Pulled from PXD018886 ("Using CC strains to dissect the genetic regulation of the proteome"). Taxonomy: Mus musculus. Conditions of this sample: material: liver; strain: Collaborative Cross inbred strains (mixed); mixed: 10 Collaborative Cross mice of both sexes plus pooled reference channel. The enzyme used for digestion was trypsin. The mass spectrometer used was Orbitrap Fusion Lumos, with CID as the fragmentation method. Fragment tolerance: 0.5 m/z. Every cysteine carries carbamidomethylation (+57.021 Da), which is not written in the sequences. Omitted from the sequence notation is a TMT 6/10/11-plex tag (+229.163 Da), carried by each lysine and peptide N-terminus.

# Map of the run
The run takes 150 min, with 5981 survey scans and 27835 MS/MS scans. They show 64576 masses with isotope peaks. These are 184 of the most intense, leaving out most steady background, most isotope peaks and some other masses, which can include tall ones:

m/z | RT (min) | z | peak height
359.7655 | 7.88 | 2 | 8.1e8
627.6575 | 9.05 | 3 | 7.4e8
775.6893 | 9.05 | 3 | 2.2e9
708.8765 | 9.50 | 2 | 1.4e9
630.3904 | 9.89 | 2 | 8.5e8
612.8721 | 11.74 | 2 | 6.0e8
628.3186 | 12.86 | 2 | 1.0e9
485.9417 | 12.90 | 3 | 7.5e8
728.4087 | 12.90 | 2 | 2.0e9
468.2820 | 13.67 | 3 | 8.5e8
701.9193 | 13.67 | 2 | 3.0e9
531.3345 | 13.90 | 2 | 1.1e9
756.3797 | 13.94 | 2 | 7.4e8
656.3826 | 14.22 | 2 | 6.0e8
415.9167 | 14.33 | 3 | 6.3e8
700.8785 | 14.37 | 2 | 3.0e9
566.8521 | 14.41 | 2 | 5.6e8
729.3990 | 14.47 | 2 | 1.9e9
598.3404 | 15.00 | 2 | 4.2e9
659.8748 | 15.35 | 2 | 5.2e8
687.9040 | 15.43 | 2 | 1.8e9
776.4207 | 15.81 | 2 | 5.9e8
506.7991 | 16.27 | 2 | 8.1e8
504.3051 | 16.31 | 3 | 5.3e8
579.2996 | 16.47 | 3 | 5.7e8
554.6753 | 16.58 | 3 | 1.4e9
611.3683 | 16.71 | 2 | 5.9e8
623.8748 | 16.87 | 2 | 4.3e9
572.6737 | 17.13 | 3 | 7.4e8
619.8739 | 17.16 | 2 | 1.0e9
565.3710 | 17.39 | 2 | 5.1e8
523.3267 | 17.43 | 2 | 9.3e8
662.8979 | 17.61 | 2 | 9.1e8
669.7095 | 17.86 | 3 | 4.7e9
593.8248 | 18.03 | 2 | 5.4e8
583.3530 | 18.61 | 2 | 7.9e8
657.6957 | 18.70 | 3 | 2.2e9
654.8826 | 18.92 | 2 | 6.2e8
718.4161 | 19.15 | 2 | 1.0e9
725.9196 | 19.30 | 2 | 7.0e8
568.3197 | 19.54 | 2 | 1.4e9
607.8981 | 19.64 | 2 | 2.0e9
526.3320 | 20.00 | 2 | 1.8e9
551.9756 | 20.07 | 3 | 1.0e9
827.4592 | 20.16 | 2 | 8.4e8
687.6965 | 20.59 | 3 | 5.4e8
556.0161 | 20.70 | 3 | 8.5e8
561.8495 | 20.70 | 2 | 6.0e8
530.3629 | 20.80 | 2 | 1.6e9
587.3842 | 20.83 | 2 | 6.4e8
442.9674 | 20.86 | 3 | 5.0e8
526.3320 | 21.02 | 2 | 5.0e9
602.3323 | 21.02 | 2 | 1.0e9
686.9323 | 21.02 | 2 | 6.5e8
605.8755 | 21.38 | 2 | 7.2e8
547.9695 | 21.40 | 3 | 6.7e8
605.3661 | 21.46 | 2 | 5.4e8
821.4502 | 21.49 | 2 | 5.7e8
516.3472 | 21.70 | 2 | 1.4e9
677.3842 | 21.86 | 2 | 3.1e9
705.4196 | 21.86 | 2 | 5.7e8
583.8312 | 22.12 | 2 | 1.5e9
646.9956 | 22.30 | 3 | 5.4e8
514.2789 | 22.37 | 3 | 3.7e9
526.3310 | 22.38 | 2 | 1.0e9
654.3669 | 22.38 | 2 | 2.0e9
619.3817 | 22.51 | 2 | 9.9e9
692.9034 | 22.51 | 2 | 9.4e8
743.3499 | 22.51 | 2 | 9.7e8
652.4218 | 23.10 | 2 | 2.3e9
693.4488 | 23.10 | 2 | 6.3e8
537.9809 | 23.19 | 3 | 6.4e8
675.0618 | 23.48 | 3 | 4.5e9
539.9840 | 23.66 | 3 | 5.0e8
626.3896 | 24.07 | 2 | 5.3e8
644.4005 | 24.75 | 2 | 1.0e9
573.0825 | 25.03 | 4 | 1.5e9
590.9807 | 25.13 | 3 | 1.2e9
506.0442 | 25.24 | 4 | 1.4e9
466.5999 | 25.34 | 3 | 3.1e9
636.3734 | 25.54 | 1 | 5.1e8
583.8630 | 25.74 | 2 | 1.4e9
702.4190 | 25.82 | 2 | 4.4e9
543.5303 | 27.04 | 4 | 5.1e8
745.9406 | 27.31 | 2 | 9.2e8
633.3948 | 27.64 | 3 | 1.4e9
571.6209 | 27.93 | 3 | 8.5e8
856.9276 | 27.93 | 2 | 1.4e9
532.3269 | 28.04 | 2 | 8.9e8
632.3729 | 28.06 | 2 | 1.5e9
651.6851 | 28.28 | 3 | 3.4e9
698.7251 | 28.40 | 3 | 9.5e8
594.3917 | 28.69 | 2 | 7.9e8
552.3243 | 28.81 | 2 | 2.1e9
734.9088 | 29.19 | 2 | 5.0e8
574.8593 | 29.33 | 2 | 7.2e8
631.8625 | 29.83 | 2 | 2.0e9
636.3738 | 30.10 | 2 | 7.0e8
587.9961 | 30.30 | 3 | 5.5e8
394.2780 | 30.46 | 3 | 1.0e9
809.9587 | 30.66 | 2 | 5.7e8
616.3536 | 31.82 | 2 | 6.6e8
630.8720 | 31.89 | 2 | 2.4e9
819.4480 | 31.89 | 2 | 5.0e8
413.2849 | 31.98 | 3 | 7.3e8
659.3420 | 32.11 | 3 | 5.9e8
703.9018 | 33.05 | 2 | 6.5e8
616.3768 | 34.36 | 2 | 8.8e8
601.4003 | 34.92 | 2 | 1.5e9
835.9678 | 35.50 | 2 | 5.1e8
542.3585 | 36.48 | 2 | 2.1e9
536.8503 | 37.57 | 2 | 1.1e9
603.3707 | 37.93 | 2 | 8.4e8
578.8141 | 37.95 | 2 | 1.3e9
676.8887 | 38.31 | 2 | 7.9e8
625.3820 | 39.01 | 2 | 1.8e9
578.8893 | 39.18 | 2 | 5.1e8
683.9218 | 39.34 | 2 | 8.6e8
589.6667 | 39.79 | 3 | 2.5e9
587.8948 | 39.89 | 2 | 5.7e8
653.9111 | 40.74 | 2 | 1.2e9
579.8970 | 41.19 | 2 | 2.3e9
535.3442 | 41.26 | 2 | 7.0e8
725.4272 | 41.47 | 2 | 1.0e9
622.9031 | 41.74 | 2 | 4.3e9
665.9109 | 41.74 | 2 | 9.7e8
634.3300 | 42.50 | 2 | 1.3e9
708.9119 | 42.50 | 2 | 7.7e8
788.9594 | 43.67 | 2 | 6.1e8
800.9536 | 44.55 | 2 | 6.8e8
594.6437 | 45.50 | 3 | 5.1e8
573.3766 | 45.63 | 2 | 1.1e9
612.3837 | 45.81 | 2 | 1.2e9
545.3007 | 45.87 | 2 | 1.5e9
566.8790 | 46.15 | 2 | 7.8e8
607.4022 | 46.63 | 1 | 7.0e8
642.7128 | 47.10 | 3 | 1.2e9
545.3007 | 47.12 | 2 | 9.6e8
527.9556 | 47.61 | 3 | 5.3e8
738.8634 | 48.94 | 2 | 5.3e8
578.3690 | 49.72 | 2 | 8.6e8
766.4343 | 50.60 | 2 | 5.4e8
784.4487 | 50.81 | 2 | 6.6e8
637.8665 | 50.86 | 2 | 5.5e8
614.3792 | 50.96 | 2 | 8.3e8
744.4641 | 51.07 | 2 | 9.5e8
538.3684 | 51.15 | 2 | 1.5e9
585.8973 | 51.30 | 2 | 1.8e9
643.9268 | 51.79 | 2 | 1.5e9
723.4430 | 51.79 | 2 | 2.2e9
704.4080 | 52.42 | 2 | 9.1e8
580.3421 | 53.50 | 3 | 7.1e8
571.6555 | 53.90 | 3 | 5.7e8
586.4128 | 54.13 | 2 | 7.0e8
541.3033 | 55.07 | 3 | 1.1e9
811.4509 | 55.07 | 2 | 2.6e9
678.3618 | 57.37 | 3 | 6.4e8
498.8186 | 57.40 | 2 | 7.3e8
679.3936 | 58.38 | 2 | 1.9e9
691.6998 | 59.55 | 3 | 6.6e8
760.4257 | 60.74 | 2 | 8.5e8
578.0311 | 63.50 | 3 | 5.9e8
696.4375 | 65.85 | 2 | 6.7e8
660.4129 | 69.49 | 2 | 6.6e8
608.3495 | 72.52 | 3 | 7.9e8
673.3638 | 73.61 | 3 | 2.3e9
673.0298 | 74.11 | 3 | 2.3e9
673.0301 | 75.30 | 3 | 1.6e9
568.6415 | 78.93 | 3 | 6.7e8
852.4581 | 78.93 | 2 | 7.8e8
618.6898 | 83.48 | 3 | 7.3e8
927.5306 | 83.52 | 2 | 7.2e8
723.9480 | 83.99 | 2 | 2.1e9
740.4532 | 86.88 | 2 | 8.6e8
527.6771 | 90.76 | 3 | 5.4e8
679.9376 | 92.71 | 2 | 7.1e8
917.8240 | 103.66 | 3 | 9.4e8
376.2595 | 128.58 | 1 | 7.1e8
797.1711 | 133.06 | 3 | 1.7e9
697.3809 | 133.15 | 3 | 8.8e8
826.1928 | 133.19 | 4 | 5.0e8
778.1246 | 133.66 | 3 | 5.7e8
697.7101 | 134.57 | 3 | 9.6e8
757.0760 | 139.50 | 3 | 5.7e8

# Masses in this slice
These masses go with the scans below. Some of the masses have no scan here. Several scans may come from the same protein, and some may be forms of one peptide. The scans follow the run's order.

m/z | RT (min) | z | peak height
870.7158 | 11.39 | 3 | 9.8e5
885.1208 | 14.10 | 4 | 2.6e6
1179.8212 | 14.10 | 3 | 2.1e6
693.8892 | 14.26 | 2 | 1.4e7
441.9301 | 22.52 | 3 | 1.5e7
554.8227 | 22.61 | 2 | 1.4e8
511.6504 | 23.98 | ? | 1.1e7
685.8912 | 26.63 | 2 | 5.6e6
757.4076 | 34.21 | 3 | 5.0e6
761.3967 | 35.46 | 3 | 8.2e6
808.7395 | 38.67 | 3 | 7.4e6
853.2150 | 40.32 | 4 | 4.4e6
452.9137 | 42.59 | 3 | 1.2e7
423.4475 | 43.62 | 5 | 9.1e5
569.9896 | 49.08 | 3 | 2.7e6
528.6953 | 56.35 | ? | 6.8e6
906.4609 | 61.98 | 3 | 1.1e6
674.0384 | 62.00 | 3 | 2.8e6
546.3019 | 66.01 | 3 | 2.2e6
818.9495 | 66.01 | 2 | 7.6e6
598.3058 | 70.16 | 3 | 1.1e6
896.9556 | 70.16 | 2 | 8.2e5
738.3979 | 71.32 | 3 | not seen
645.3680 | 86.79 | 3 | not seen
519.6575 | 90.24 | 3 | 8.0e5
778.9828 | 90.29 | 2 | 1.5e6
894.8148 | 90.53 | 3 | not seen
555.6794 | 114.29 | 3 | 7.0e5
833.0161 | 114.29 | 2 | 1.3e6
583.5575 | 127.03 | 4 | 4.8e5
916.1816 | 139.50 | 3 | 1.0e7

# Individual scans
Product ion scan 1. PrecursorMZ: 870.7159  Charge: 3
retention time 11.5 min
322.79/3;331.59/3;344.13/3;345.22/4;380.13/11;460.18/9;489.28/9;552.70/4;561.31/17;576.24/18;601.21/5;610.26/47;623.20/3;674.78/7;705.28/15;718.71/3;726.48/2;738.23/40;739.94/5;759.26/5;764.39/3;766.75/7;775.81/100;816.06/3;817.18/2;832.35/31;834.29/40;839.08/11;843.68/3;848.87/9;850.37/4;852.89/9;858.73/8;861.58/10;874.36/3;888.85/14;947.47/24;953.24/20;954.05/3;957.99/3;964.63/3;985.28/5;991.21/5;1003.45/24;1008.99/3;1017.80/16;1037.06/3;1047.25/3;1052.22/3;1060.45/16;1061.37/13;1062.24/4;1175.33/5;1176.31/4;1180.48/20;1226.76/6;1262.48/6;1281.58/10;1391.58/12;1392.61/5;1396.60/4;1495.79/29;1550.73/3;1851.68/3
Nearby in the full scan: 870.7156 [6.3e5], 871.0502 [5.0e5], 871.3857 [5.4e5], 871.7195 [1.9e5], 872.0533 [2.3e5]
Peaks accounted for: y4 = 489.28, y5 = 576.24, y6 = 705.28, y7 = 834.29, y9 = 1060.45, y11 = 1262.48, y12 = 1391.58, y15^2+ = 861.58, y16 = 1851.68, b3^2+ = 322.79, b4 = 759.26, b4^2+ = 380.13, b7^2+ = 552.70, b8^2+ = 610.26, b9^2+ = 674.78, b11 = 1550.73, b11^2+ = 775.81, b12^2+ = 832.35, b13^2+ = 888.85, b14^2+ = 953.24, b15^2+ = 1017.80, y15-H2O^2+ = 852.89, b11-H2O^2+ = 766.75, b15-H2O^2+ = 1008.99, y8 or a6 = 947.47, y12 isotope = 1392.61
Candidates, best first:
- EREDESEDESDILEESPCGR [very strong, 99%]

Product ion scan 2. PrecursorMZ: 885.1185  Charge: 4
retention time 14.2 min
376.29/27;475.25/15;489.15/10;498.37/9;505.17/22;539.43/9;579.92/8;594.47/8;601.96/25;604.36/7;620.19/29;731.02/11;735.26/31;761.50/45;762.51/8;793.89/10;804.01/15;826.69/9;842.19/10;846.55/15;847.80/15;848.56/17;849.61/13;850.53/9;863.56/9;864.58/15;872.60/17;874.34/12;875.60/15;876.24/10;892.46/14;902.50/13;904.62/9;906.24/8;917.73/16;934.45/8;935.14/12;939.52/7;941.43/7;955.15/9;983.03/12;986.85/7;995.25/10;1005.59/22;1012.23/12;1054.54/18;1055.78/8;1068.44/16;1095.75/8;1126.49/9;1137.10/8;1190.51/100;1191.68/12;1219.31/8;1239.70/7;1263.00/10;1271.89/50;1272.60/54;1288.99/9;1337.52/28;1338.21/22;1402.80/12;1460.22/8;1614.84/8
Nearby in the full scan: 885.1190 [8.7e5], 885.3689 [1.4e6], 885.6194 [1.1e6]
Peaks accounted for: y1 = 376.29, y2 = 505.17, y3 = 620.19, y4 = 735.26, y6 = 995.25, y6^2+ = 498.37, y7^2+ = 579.92, y20^3+ = 874.34, b18^2+ = 1068.44, b20^2+ = 1190.51, b21^2+ = 1271.89, b22^2+ = 1337.52, b21-H2O^2+ = 1263.00
Candidates, best first:
- DDATGDLEDDGEDDSAERDEYMEDDEK [strong, 90%]

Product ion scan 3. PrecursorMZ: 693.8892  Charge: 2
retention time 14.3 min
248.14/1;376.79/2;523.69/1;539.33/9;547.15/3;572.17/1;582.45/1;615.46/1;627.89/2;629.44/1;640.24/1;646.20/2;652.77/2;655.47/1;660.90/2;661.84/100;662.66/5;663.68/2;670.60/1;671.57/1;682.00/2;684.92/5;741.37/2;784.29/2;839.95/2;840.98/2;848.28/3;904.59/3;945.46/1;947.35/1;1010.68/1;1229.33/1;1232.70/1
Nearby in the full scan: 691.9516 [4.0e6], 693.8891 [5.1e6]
Peaks accounted for: y2 = 539.33, y4 = 741.37, b3 = 547.15, b4 = 646.20, b6 = 848.28, precursor-H2O^2+ = 684.92
Candidates, best first:
- M(ox)GIVSDYK [strong, 90%]

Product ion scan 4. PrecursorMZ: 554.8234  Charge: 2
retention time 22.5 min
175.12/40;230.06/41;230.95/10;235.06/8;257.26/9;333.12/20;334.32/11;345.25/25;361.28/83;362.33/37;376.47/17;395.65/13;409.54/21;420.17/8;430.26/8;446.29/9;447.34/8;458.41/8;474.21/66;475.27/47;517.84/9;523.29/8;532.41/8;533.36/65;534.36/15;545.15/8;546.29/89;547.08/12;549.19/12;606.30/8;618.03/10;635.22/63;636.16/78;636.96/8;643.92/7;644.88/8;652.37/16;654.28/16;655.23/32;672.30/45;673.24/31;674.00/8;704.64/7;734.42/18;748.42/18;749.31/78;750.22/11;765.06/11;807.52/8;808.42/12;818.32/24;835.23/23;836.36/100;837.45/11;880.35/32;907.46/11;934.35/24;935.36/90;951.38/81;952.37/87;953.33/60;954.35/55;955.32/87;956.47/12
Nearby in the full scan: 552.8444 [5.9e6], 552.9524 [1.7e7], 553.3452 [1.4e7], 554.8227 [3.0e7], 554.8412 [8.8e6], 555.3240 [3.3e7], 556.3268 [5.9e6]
Peaks accounted for: y1 = 175.12, y5 = 635.22, y6 = 748.42, b1 = 361.28, b2 = 474.21, b4 = 672.30, b5 = 835.23, b6 = 934.35, y3-NH3 = 420.17, b4-H2O = 654.28, a1 = 333.12, a2 = 446.29, a5 = 807.52
Candidates, best first:
- MLPTYVR [very strong, 98%]

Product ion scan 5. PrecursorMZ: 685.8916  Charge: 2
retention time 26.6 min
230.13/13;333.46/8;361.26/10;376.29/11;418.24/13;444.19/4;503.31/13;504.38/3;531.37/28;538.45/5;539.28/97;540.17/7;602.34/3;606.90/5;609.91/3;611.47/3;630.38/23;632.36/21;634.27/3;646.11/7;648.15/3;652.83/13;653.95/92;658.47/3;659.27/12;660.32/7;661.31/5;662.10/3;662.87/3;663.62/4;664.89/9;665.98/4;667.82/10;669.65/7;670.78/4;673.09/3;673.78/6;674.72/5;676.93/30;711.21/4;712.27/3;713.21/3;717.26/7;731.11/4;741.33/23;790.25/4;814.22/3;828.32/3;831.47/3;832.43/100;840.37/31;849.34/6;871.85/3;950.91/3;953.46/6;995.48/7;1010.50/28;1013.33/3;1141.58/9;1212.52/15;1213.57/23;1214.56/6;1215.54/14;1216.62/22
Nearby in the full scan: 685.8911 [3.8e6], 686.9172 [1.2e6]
Relative to scan 3, this peptide measures about 16.00 Da lighter. Recurring here: that scan's y2 and y4. Shifted by that mass: that scan's b3 to 531.37, b4 to 630.38, b6 to 832.43.
Peaks accounted for: y1 = 376.29, y2 = 539.28, y4 = 741.33, y5 = 840.37, y6 = 953.46, y7 = 1010.50, b1 = 361.26, b2 = 418.24, b3 = 531.37, b4 = 630.38, b5 = 717.26, b6 = 832.43, b7 = 995.48, a3 = 503.31, a4 = 602.34, precursor-H2O^2+ = 676.93, y2 isotope = 540.17
Candidates, best first:
- MGIVSDYK [very strong, 99%]

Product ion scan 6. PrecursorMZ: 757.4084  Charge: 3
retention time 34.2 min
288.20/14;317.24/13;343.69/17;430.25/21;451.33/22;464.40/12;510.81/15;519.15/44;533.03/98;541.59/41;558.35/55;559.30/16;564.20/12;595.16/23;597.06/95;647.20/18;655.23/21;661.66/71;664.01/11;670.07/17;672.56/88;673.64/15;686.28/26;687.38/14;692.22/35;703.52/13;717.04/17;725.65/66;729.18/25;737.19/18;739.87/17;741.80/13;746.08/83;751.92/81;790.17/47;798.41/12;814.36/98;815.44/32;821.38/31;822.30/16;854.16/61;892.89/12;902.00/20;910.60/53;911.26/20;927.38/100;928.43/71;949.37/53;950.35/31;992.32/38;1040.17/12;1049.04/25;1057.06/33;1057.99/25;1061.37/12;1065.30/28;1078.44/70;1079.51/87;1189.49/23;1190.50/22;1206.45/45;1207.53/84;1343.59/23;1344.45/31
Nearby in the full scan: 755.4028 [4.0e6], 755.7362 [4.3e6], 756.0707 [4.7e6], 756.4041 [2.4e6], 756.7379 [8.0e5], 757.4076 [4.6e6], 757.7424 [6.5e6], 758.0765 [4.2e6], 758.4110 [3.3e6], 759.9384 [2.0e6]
Peaks accounted for: y2 = 288.20, y4 = 564.20, y5 = 692.22, y6 = 821.38, y7 = 949.37, y8 = 1078.44, y9 = 1206.45, y10 = 1343.59, y10^2+ = 672.56, y11^2+ = 729.18, b2 = 430.25, b3 = 558.35, b4 = 686.28, b4^2+ = 343.69, b5 = 814.36, b6 = 927.38, b6^2+ = 464.40, b8^2+ = 597.06, b9^2+ = 661.66, b10^2+ = 725.65, b11^2+ = 790.17, b12^2+ = 854.16, b13^2+ = 910.60, b14^2+ = 992.32, b15^2+ = 1049.04, y8-NH3 = 1061.37, y9-NH3 = 1189.49, b3 isotope = 559.30, b4 isotope = 687.38, b5 isotope = 815.44, y6 isotope = 822.30, b6 isotope = 928.43, y7 isotope = 950.35, y9-NH3 isotope = 1190.50
Candidates, best first:
- SLQQQLHQEQEQLYLR [very strong, 99%]

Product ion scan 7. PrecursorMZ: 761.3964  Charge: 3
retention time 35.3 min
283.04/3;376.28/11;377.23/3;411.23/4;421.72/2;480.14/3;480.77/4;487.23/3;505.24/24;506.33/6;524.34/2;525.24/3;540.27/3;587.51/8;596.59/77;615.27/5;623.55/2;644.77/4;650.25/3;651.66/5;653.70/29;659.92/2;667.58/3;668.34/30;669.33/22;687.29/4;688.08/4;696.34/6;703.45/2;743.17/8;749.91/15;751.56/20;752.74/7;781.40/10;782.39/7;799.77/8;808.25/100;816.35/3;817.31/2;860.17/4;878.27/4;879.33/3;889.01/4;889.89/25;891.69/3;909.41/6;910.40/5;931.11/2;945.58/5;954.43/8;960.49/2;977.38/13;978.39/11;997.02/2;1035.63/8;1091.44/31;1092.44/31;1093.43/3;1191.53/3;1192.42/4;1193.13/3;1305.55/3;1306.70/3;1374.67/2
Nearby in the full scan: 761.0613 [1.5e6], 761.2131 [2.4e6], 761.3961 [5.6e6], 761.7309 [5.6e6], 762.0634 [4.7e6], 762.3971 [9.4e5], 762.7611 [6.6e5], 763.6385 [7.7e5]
Peaks accounted for: y1 = 376.28, y2 = 505.24, y3 = 668.34, y4 = 781.40, y5 = 909.41, y8 = 1191.53, y8^2+ = 596.59, y9 = 1305.55, y9^2+ = 653.70, b6 = 878.27, b7 = 977.38, b8 = 1091.44, b12^2+ = 751.56, b13^2+ = 808.25, b14^2+ = 889.89, y2-H2O = 487.23, y3-H2O = 650.25, y1 isotope = 377.23, y2 isotope = 506.33, b7 isotope = 978.39, y9 isotope = 1306.70
Candidates, best first:
- MVDESSVNPGQQLYEK [very strong, 99%]

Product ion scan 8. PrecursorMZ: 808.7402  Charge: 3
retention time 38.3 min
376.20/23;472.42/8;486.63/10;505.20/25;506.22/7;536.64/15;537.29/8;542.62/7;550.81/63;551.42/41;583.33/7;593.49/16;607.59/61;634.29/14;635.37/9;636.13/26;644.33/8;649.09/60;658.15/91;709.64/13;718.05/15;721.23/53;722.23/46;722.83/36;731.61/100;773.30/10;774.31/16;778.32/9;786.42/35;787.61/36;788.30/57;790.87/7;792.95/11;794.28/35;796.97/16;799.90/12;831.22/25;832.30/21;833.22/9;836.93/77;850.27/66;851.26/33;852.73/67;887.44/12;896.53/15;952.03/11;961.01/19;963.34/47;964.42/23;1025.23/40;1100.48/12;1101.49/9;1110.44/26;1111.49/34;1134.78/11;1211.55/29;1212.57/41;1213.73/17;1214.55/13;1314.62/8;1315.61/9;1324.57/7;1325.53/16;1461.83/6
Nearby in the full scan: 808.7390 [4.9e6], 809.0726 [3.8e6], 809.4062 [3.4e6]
Peaks accounted for: y4 = 376.20, y5 = 505.20, y6 = 634.29, y7 = 721.23, y8 = 850.27, y10 = 1110.44, y11 = 1211.55, y12 = 1324.57, b7 = 1100.48, b7^2+ = 550.81, b8^2+ = 607.59, b9 = 1314.62, b9^2+ = 658.15, b10 = 1461.83, b10^2+ = 731.61, b11^2+ = 788.30, b12^2+ = 852.73, b15^2+ = 1025.23, b3-NH3 = 583.33, b13-NH3^2+ or b13-H2O^2+ = 887.44, y9 or y17^2+ = 963.34, y5 isotope = 506.22, y8 isotope = 851.26, b7 isotope = 1101.49
Candidates, best first:
- RLTPNCEITFIESEEGSGR [very strong, 99%]

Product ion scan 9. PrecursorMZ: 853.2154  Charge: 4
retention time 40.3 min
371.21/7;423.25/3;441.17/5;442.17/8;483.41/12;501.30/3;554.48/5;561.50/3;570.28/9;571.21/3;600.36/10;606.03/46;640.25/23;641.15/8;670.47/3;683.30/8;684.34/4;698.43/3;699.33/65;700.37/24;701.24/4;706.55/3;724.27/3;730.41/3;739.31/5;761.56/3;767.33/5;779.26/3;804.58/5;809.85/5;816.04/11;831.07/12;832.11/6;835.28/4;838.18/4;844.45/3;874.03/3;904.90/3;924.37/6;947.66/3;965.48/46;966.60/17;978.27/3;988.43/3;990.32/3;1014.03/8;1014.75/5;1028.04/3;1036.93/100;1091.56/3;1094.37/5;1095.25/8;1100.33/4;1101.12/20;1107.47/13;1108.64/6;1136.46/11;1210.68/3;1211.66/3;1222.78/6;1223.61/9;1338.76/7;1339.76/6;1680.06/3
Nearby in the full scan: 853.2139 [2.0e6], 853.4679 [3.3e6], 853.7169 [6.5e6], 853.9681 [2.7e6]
Peaks accounted for: y3 = 371.21, y4 = 442.17, y5 = 570.28, y6 = 683.30, y9 = 965.48, y11 = 1222.78, y21^2+ = 1036.93, y23^2+ = 1136.46, b3 = 501.30, b4 = 600.36, b5 = 699.33, b7 = 924.37, b10 = 1210.68, b10^2+ = 606.03, b11 = 1338.76, b23^2+ = 1223.61, y9^2+ or b3-H2O = 483.41, y5 isotope = 571.21, y6 isotope = 684.34, b5 isotope = 700.37, y9 isotope = 966.60, b10 isotope = 1211.66, b11 isotope = 1339.76
Candidates, best first:
- TAVVVPQSQAQPATAPQAAAAQEPGQIQAPVR [strong, 90%]

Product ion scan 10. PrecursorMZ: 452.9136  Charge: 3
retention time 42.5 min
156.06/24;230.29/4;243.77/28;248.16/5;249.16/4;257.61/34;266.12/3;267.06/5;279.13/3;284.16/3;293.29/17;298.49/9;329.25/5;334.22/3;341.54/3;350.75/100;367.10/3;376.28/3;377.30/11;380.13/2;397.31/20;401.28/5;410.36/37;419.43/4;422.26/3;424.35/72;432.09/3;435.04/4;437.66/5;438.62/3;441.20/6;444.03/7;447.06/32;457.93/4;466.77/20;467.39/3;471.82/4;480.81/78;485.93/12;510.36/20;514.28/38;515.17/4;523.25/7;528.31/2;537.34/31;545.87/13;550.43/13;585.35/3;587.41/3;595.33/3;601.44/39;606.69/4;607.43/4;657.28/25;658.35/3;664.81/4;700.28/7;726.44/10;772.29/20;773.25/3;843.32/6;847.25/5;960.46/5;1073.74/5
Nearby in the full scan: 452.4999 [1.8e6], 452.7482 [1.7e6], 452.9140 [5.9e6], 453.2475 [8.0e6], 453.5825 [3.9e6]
Peaks accounted for: y1 = 156.06, y2 = 284.16, y3 = 397.31, y4 = 510.36, y5 = 657.28, y5^2+ = 329.25, y6 = 772.29, y7 = 843.32, y7^2+ = 422.26, b1 = 377.30, b2 = 514.28, b2^2+ = 257.61, b3 = 585.35, b3^2+ = 293.29, b4 = 700.28, b4^2+ = 350.75, b5^2+ = 424.35, b6 = 960.46, b6^2+ = 480.81, b7 = 1073.74, b7^2+ = 537.34, b8^2+ = 601.44, y2-H2O = 266.12, y2-NH3 = 267.06, y3-NH3 = 380.13, precursor-H2O^3+ = 447.06, b2 isotope = 515.17, y5 isotope = 658.35, y6 isotope = 773.25
Candidates, best first:
- FHADFLLQH [very strong, 99%]

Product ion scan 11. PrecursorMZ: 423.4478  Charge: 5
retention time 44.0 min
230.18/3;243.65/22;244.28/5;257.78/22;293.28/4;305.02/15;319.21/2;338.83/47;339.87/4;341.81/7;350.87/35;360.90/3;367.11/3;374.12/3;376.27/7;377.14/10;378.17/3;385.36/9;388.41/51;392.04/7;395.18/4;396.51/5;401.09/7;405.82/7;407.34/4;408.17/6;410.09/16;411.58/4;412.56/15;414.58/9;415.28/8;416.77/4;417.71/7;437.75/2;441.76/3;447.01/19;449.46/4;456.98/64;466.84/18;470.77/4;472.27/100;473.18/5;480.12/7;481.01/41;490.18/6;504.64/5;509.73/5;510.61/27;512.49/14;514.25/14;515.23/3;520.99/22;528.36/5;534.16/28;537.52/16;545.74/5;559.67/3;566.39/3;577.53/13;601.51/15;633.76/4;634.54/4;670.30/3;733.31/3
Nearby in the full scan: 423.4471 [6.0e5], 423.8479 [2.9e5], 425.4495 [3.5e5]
Relative to scan 10, this peptide measures about 756.48 Da heavier. Shared peaks include scan 10's b1, b2, b2^2+, b4^2+, b6^2+, b7^2+ and b8^2+.
Peaks accounted for: y3 = 319.21, y4^2+ = 338.83, y5^2+ = 388.41, y6^2+ = 456.98, y7^2+ = 520.99, y8^2+ = 577.53, y8^3+ = 385.36, y10^3+ = 472.27, y11^3+ = 510.61, y12^3+ = 534.16, b1 = 377.14, b2 = 514.25, b2^2+ = 257.78, b4^2+ = 350.87, b6^2+ = 481.01, b7^2+ = 537.52, b8^2+ = 601.51, b9^3+ = 447.01, b1 isotope = 378.17, b2 isotope = 515.23
Candidates, best first:
- FHADFLLQHVKGSR [very strong, 99%]

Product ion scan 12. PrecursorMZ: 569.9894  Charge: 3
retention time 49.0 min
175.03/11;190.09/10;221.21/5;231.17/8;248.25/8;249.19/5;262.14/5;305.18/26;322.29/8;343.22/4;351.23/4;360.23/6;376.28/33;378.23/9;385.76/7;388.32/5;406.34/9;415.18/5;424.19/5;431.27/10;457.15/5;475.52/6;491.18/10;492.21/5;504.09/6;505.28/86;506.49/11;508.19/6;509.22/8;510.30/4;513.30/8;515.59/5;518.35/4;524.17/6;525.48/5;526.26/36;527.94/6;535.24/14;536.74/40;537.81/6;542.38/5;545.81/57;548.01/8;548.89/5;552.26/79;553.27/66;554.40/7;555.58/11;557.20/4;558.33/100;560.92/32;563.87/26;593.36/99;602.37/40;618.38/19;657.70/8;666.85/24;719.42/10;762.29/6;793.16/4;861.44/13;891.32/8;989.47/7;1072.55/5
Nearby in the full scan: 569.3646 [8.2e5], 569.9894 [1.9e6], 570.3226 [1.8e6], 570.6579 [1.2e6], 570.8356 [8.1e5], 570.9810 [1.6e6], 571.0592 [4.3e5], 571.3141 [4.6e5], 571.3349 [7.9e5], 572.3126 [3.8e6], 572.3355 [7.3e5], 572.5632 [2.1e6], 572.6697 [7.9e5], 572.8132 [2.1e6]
Peaks accounted for: y1 = 376.28, y2 = 505.28, y3 = 618.38, y4 = 719.42, y4^2+ = 360.23, y5^2+ = 424.19, b1 = 343.22, b4 = 762.29, b5 = 861.44, b5^2+ = 431.27, b6 = 989.47, b7^2+ = 545.81, b9^2+ = 666.85, b7-H2O = 1072.55, b7-H2O^2+ = 536.74, b8-H2O^2+ = 593.36, b3 or b8^2+ = 602.37
Candidates, best first:
- LQMCVQTLEK [very strong, 99%]

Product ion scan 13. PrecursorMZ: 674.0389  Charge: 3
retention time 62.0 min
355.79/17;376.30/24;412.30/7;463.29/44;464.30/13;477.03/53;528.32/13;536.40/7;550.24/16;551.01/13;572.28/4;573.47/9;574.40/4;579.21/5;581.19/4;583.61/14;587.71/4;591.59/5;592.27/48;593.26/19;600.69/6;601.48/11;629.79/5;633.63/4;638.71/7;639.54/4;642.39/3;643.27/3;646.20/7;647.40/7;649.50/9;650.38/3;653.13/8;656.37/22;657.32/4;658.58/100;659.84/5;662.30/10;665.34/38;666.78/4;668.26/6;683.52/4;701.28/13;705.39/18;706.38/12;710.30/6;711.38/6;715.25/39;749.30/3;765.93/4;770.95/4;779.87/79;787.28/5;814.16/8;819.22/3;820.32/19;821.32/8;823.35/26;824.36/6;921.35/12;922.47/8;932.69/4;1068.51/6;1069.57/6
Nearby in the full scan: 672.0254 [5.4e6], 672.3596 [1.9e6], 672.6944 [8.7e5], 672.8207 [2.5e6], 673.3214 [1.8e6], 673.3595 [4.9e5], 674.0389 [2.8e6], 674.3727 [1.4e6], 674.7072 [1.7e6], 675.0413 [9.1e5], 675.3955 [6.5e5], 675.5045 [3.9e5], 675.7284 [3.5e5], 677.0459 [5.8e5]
Peaks accounted for: y1 = 376.30, y2 = 463.29, y3 = 592.27, y4 = 705.39, y5 = 820.32, y6 = 921.35, y7 = 1068.51, b3 = 573.47, b4 = 710.30, b4^2+ = 355.79, b5 = 823.35, b6^2+ = 477.03, b7^2+ = 550.24, b9^2+ = 658.58, b10^2+ = 715.25, b11^2+ = 779.87, b9-H2O^2+ = 649.50, y2 isotope = 464.30, b3 isotope = 574.40, y3 isotope = 593.26, y5 isotope = 821.32, b5 isotope = 824.36, y6 isotope = 922.47
Candidates, best first:
- ETLHLEFTDLESK [very strong, 99%]

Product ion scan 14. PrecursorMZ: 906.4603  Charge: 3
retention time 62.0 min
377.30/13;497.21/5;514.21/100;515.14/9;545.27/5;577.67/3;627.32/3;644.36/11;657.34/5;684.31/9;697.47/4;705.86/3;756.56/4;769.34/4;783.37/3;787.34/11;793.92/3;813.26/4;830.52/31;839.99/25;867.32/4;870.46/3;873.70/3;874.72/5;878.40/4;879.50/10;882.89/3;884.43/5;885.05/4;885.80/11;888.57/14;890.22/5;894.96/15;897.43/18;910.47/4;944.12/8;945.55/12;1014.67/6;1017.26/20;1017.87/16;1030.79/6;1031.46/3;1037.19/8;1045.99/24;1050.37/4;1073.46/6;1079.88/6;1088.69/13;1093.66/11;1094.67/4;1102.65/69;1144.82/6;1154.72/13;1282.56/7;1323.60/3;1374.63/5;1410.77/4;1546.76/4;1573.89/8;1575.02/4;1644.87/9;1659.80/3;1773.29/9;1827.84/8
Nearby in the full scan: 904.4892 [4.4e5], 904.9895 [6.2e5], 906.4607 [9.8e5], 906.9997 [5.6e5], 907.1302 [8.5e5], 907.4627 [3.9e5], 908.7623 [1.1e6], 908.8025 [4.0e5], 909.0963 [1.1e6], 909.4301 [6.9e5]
Peaks accounted for: y4 = 514.21, y5 = 627.32, y6 = 684.31, y8 = 945.55, y9 = 1073.46, b1 = 377.30, b3 = 545.27, b4 = 644.36, b6 = 830.52, b9 = 1154.72, b11 = 1410.77, b11^2+ = 705.86, b12 = 1573.89, b12^2+ = 787.34, b13 = 1644.87, b15^2+ = 944.12, b16^2+ = 1017.87, b17^2+ = 1045.99, b18^2+ = 1102.65, y4-NH3 = 497.21, y13-NH3 = 1546.76, y14-NH3 = 1659.80, b17-H2O^2+ = 1037.19, b18-H2O^2+ = 1093.66, y4 isotope = 515.14, b12 isotope = 1575.02
Candidates, best first:
- FPAVGEPNIQQYAQNM(ox)GLPQNR [very strong, 99%]

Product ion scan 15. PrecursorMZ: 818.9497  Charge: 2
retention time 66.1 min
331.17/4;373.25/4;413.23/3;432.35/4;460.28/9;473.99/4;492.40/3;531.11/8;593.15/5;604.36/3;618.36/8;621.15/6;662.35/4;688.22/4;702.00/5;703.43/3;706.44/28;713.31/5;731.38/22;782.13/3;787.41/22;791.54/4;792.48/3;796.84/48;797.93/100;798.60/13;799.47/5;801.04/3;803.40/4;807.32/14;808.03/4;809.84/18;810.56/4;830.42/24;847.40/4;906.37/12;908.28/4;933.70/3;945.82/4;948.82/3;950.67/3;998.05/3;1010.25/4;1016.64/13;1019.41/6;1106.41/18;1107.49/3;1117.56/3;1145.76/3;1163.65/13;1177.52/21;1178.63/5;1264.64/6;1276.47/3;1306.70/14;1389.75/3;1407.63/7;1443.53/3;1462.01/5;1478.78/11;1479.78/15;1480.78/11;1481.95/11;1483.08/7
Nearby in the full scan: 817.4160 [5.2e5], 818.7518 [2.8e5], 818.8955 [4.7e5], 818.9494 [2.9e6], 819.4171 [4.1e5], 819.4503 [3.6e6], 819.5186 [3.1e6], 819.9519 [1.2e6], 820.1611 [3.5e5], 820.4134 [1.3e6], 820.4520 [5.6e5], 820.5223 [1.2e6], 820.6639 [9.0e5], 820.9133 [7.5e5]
Peaks accounted for: y3 = 373.25, y5 = 621.15, y6 = 807.32, y7 = 906.37, y8 = 1019.41, y9 = 1106.41, y10 = 1177.52, y11 = 1306.70, b1 = 331.17, b2 = 460.28, b3 = 531.11, b4 = 618.36, b5 = 731.38, b6 = 830.42, b7 = 1016.64, b8 = 1163.65, b9 = 1264.64, y5-NH3 = 604.36, b5-H2O = 713.31, a2 = 432.35, a5 = 703.43, precursor-H2O^2+ = 809.84, y9 isotope = 1107.49, y10 isotope = 1178.63
Candidates, best first:
- TEASLVWFTPTR [very strong, 99%]

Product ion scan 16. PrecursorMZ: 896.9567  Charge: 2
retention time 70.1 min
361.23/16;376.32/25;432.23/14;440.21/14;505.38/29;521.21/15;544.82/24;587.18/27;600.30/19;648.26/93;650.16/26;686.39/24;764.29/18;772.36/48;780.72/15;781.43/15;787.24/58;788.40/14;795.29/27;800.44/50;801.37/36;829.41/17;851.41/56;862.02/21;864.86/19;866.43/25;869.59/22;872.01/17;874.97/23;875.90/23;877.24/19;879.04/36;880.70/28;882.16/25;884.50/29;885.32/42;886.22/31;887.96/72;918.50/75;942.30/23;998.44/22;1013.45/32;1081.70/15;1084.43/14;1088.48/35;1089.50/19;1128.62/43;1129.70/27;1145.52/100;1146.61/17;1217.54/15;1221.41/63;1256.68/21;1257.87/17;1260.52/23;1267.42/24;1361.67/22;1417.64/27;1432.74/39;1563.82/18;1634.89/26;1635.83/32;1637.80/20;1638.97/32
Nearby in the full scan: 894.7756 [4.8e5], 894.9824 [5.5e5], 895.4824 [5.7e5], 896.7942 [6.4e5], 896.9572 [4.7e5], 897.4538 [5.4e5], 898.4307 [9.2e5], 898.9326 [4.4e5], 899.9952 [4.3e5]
Peaks accounted for: y1 = 376.32, y2 = 505.38, y4 = 764.29, y5 = 851.41, y6 = 998.44, y7 = 1145.52, y8 = 1260.52, y9 = 1361.67, y10 = 1432.74, b1 = 361.23, b2 = 432.23, b4 = 648.26, b5 = 795.29, b6 = 942.30, b10 = 1417.64, precursor-H2O^2+ = 887.96, y7 isotope = 1146.61
Candidates, best first:
- MATDFFSCVEK [very strong, 99%]

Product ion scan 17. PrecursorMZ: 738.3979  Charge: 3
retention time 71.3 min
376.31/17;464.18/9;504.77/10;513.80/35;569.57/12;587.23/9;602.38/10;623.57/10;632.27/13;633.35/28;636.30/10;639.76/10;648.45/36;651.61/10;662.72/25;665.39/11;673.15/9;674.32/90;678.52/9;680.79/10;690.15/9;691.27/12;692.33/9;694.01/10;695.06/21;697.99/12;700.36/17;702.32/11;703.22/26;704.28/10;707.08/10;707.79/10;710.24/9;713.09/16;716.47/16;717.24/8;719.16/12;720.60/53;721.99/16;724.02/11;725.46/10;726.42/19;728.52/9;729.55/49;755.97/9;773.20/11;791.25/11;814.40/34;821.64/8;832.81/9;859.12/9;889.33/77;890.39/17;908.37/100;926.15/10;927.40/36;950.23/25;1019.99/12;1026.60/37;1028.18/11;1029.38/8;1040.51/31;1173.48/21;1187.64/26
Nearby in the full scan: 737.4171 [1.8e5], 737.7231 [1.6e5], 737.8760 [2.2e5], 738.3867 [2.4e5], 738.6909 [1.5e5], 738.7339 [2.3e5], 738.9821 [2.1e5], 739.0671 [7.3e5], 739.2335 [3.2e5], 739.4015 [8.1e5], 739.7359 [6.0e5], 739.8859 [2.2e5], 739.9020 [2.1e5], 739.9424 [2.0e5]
Peaks accounted for: y5 = 632.27, y6 = 703.22, y8 = 889.33, y9 = 1026.60, y9^2+ = 513.80, y10 = 1173.48, y10^2+ = 587.23, b5 = 814.40, b6 = 927.40, b7 = 1040.51, b8 = 1187.64, b9^2+ = 662.72, b11^2+ = 755.97, b12^2+ = 791.25, b16^2+ = 1019.99, b10^2+ or y12-H2O^2+ = 691.27, b4 or y12^2+ = 700.36, y6 isotope = 704.28, y8 isotope = 890.39
Candidates, best first:
- LVEENLLFHGEASEQLR [very strong, 99%]

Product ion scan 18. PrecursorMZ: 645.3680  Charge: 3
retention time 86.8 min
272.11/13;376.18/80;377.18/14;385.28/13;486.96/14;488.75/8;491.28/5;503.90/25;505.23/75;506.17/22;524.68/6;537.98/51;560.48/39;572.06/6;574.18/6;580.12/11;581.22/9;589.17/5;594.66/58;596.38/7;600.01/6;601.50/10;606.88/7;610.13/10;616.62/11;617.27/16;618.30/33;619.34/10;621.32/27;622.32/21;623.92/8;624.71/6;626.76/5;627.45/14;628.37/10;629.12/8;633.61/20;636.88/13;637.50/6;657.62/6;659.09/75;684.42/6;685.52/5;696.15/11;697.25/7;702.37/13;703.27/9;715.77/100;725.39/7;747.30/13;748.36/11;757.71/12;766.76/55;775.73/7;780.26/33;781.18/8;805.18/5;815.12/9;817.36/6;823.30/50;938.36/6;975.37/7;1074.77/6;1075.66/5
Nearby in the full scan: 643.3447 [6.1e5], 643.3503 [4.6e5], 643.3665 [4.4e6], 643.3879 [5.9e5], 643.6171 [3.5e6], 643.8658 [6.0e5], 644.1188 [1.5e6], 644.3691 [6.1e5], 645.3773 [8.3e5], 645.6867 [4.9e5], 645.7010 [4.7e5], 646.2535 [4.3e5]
Peaks accounted for: y1 = 376.18, y2 = 505.23, y3 = 618.30, y8^2+ = 580.12, b3 = 621.32, b7 = 975.37, b7^2+ = 488.75, b8^2+ = 537.98, b9^2+ = 594.66, b10^2+ = 659.09, b11^2+ = 715.77, b12^2+ = 780.26, y4 or a5 = 747.30, y1 isotope = 377.18, y2 isotope = 506.17, y3 isotope = 619.34
Candidates, best first:
- DYIPGAEVLELEK [very strong, 99%]

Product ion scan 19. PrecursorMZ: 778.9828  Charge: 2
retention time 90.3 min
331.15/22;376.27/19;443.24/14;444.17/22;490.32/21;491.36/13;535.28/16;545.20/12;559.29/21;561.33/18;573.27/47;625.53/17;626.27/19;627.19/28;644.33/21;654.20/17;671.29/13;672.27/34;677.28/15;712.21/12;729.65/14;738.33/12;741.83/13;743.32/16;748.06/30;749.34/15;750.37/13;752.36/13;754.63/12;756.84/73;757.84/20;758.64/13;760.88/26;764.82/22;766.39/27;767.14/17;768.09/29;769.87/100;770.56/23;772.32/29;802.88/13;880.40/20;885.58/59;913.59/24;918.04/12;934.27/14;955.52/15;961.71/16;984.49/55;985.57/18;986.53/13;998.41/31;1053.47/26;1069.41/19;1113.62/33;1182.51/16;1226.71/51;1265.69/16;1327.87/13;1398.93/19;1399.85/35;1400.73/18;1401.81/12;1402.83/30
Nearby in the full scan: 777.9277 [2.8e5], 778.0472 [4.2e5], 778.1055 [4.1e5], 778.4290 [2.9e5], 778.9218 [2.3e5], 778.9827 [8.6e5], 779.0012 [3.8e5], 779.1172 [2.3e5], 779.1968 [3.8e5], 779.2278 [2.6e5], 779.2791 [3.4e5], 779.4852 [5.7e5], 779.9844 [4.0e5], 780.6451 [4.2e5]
Peaks accounted for: y5 = 559.29, y6 = 672.27, y8 = 913.59, y9 = 984.49, y10 = 1113.62, y11 = 1226.71, b1 = 331.15, b2 = 444.17, b3 = 573.27, b4 = 644.33, b5 = 772.32, b6 = 885.58, b7 = 998.41, b8 = 1069.41, b9 = 1182.51, b4-H2O = 626.27, b10-H2O = 1265.69, a3 = 545.20, precursor-H2O^2+ = 769.87, y9 isotope = 985.57
Candidates, best first:
- TLEAQIIALTVR [very strong, 99%]

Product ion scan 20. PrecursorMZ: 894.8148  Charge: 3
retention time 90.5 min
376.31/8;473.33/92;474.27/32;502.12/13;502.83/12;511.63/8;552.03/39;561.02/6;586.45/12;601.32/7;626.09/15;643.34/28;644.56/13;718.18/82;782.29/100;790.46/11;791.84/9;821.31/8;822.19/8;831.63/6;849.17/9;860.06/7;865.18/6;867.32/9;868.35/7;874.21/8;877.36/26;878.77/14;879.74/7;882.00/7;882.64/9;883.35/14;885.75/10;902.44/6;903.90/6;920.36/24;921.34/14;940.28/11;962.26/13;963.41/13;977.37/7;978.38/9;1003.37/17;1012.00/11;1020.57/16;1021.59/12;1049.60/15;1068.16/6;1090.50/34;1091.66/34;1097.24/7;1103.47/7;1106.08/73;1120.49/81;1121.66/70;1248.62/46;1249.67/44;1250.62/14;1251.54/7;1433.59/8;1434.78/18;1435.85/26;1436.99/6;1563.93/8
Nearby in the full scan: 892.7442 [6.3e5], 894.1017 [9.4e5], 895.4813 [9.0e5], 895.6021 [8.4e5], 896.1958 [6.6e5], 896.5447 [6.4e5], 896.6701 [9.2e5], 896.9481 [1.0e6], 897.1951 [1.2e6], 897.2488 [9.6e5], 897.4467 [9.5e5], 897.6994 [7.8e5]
Peaks accounted for: y1 = 376.31, y2 = 473.33, y3 = 586.45, y4 = 643.34, y5 = 790.46, y6 = 877.36, y9^2+ = 626.09, y11 = 1434.78, y11^2+ = 718.18, y12^2+ = 782.29, y13^2+ = 831.63, y14^2+ = 882.00, b5 = 821.31, b6 = 920.36, b8 = 1120.49, b9 = 1248.62, b14^2+ = 903.90, b16^2+ = 1020.57, b6-H2O = 902.44, b7-H2O = 1003.37, b8-NH3 = 1103.47, y2 isotope = 474.27, b6 isotope = 921.34, b8 isotope = 1121.66, b9 isotope = 1249.67
Candidates, best first:
- CTNSEVTVQPSPYLSFGLPK [very strong, 99%]

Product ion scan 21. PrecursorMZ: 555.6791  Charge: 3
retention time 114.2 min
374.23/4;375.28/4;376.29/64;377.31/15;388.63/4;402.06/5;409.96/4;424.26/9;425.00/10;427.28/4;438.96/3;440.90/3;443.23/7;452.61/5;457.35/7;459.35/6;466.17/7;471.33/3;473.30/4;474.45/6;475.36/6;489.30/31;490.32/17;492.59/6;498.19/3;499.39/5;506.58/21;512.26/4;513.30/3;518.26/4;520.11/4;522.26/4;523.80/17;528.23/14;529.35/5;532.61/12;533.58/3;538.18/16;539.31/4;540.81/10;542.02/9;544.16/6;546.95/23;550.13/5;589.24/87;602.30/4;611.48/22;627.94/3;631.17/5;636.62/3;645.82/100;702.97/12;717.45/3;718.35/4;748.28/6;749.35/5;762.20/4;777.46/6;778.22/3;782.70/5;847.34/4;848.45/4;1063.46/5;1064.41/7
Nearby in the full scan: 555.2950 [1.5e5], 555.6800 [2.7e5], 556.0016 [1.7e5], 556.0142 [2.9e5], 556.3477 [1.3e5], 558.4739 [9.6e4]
Peaks accounted for: y1 = 376.29, y2 = 489.30, y3 = 602.30, y4 = 717.45, y6^2+ = 459.35, b2 = 522.26, b4 = 748.28, b5 = 847.34, b5^2+ = 424.26, b7 = 1063.46, b7^2+ = 532.61, b8^2+ = 589.24, b9^2+ = 645.82, y1 isotope = 377.31
Candidates, best first:
- YEIIVTDLLK [very strong, 99%]

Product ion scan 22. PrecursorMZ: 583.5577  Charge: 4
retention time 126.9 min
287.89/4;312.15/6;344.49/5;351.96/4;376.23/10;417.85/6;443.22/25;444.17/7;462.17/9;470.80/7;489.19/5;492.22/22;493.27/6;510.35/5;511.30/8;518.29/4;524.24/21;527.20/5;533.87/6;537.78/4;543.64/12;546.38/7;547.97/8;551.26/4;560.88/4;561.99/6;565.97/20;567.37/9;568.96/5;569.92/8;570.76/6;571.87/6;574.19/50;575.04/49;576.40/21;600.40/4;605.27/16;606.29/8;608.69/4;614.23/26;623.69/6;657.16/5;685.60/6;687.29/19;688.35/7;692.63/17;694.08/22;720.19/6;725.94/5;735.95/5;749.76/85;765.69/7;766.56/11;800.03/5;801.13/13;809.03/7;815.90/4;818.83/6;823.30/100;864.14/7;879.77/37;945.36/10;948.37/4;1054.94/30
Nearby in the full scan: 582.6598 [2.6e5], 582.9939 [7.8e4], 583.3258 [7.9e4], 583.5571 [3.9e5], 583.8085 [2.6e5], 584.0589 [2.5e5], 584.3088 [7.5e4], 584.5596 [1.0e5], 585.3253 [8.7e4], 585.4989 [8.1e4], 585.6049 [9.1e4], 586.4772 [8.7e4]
Peaks accounted for: y2 = 312.15, y3 = 443.22, y4 = 574.19, y5 = 687.29, y8^2+ = 510.35, y9^2+ = 567.37, y10^2+ = 623.69, y11^2+ = 692.63, y11^3+ = 462.17, y14^2+ = 864.14, y14^3+ = 576.40, y15^3+ = 614.23, b2 = 492.22, b3 = 605.27, b11^2+ = 749.76, b12^2+ = 823.30, b13^2+ = 879.77, y7-NH3 or b14^2+ = 945.36, y3 isotope = 444.17, b2 isotope = 493.27, b3 isotope = 606.29, y5 isotope = 688.35
Candidates, best first:
- FDIPVFHLNGQFLMMHR [very strong, 99%]

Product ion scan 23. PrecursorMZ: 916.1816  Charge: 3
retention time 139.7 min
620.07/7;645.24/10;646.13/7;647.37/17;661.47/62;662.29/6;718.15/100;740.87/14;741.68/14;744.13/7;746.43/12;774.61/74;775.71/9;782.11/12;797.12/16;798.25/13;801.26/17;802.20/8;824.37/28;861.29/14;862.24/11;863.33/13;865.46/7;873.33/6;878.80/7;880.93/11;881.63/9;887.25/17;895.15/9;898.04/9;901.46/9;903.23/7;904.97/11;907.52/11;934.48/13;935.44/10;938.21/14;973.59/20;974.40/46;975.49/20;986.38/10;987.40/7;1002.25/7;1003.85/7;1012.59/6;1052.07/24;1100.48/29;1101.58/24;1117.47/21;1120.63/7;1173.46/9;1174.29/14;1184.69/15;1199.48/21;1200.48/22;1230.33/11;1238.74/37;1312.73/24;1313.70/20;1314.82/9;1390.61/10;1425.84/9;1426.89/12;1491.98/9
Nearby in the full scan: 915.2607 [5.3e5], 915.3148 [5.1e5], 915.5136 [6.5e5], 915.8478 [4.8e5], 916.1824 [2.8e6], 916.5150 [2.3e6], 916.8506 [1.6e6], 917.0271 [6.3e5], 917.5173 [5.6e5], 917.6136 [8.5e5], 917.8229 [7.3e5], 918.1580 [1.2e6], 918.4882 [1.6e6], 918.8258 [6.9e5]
Peaks accounted for: y5 = 645.24, y6 = 744.13, y7 = 801.26, y9 = 986.38, y10 = 1100.48, y11 = 1199.48, y12 = 1312.73, y13 = 1425.84, y14^2+ = 782.11, y16^2+ = 887.25, b3 = 620.07, b6 = 861.29, b7 = 974.40, b9 = 1184.69, b10^2+ = 661.47, b11^2+ = 718.15, b12^2+ = 774.61, b13^2+ = 824.37, b14^2+ = 880.93, b15^2+ = 938.21, b16^2+ = 973.59, b17^2+ = 1002.25, b19^2+ = 1117.47, b20^2+ = 1173.46, y7 isotope = 802.20, b7 isotope = 975.49, y9 isotope = 987.40, y10 isotope = 1101.58, y12 isotope = 1313.70
Candidates, best first:
- DFQALGLPLHLLVNNAGVMLEPR [very strong, 99%]

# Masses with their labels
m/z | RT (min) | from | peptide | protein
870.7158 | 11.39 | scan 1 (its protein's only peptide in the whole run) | EREDESEDESDILEESPCGR | Nrbp2 (rests on one peptide)
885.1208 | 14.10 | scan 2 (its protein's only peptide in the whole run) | DDATGDLEDDGEDDSAERDEYMEDDEK | Cwc27 (rests on one peptide)
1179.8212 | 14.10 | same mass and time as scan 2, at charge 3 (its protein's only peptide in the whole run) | DDATGDLEDDGEDDSAERDEYMEDDEK | Cwc27 (rests on one peptide)
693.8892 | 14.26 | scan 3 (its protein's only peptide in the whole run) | M(ox)GIVSDYK | Uba5 (rests on one peptide)
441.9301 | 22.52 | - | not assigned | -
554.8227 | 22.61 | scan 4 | MLPTYVR | Gck (or a close relative)
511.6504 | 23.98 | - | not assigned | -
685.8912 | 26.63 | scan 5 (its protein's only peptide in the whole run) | MGIVSDYK | Uba5 (rests on one peptide)
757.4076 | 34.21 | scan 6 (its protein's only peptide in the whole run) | SLQQQLHQEQEQLYLR | Pgs1 (rests on one peptide)
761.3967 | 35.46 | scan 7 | MVDESSVNPGQQLYEK | Gck
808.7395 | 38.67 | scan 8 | RLTPNCEITFIESEEGSGR | Gck
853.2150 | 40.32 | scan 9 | TAVVVPQSQAQPATAPQAAAAQEPGQIQAPVR | Aak1
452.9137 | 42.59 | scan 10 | FHADFLLQH | Bphl
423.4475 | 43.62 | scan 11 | FHADFLLQHVKGSR | Bphl
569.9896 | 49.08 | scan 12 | LQMCVQTLEK | Trip11
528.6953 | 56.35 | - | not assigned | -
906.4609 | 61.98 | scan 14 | FPAVGEPNIQQYAQNM(ox)GLPQNR | Ogt
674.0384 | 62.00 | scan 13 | ETLHLEFTDLESK | Atg2b
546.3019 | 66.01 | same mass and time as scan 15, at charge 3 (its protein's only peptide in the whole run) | TEASLVWFTPTR | Polg2 (rests on one peptide)
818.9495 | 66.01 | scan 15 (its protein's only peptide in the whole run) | TEASLVWFTPTR | Polg2 (rests on one peptide)
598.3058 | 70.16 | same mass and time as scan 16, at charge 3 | MATDFFSCVEK | Atg2b
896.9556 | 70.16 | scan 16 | MATDFFSCVEK | Atg2b
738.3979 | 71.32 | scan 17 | LVEENLLFHGEASEQLR | Gck
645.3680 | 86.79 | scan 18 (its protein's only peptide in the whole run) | DYIPGAEVLELEK | Sdad1 (rests on one peptide)
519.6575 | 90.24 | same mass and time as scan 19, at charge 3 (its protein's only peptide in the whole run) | TLEAQIIALTVR | Mrps15 (rests on one peptide)
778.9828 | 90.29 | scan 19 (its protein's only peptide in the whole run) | TLEAQIIALTVR | Mrps15 (rests on one peptide)
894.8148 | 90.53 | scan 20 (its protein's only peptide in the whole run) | CTNSEVTVQPSPYLSFGLPK | Cdc123 (rests on one peptide)
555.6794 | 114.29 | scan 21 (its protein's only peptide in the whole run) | YEIIVTDLLK | Ugt1a6b (rests on one peptide)
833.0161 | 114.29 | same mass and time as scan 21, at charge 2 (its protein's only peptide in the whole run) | YEIIVTDLLK | Ugt1a6b (rests on one peptide)
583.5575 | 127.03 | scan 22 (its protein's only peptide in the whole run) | FDIPVFHLNGQFLMMHR | Glutaredoxin-like protein C5orf63 homolog (Q9CWB7) (rests on one peptide)
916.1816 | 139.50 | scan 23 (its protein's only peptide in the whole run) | DFQALGLPLHLLVNNAGVMLEPR | Dhrsx (rests on one peptide)

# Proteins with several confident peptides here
- Scans 4, 7, 8 and 17: 4 peptides of Hexokinase-4 (Gck, P52792). These scans cover residues 57-63, 276-291, 309-325 and 429-447 of its 465 residues. 1 of the peptides could also come from a close relative.
- Scans 10 and 11: 2 peptides of Serine hydrolase BPHL (Bphl, Q8R164). These scans cover residues 250-263 of its 291 residues.
- Scans 13 and 16: 2 peptides of Autophagy-related protein 2 homolog B (Atg2b, Q80XK6). These scans cover residues 538-548 and 777-789 of its 2075 residues.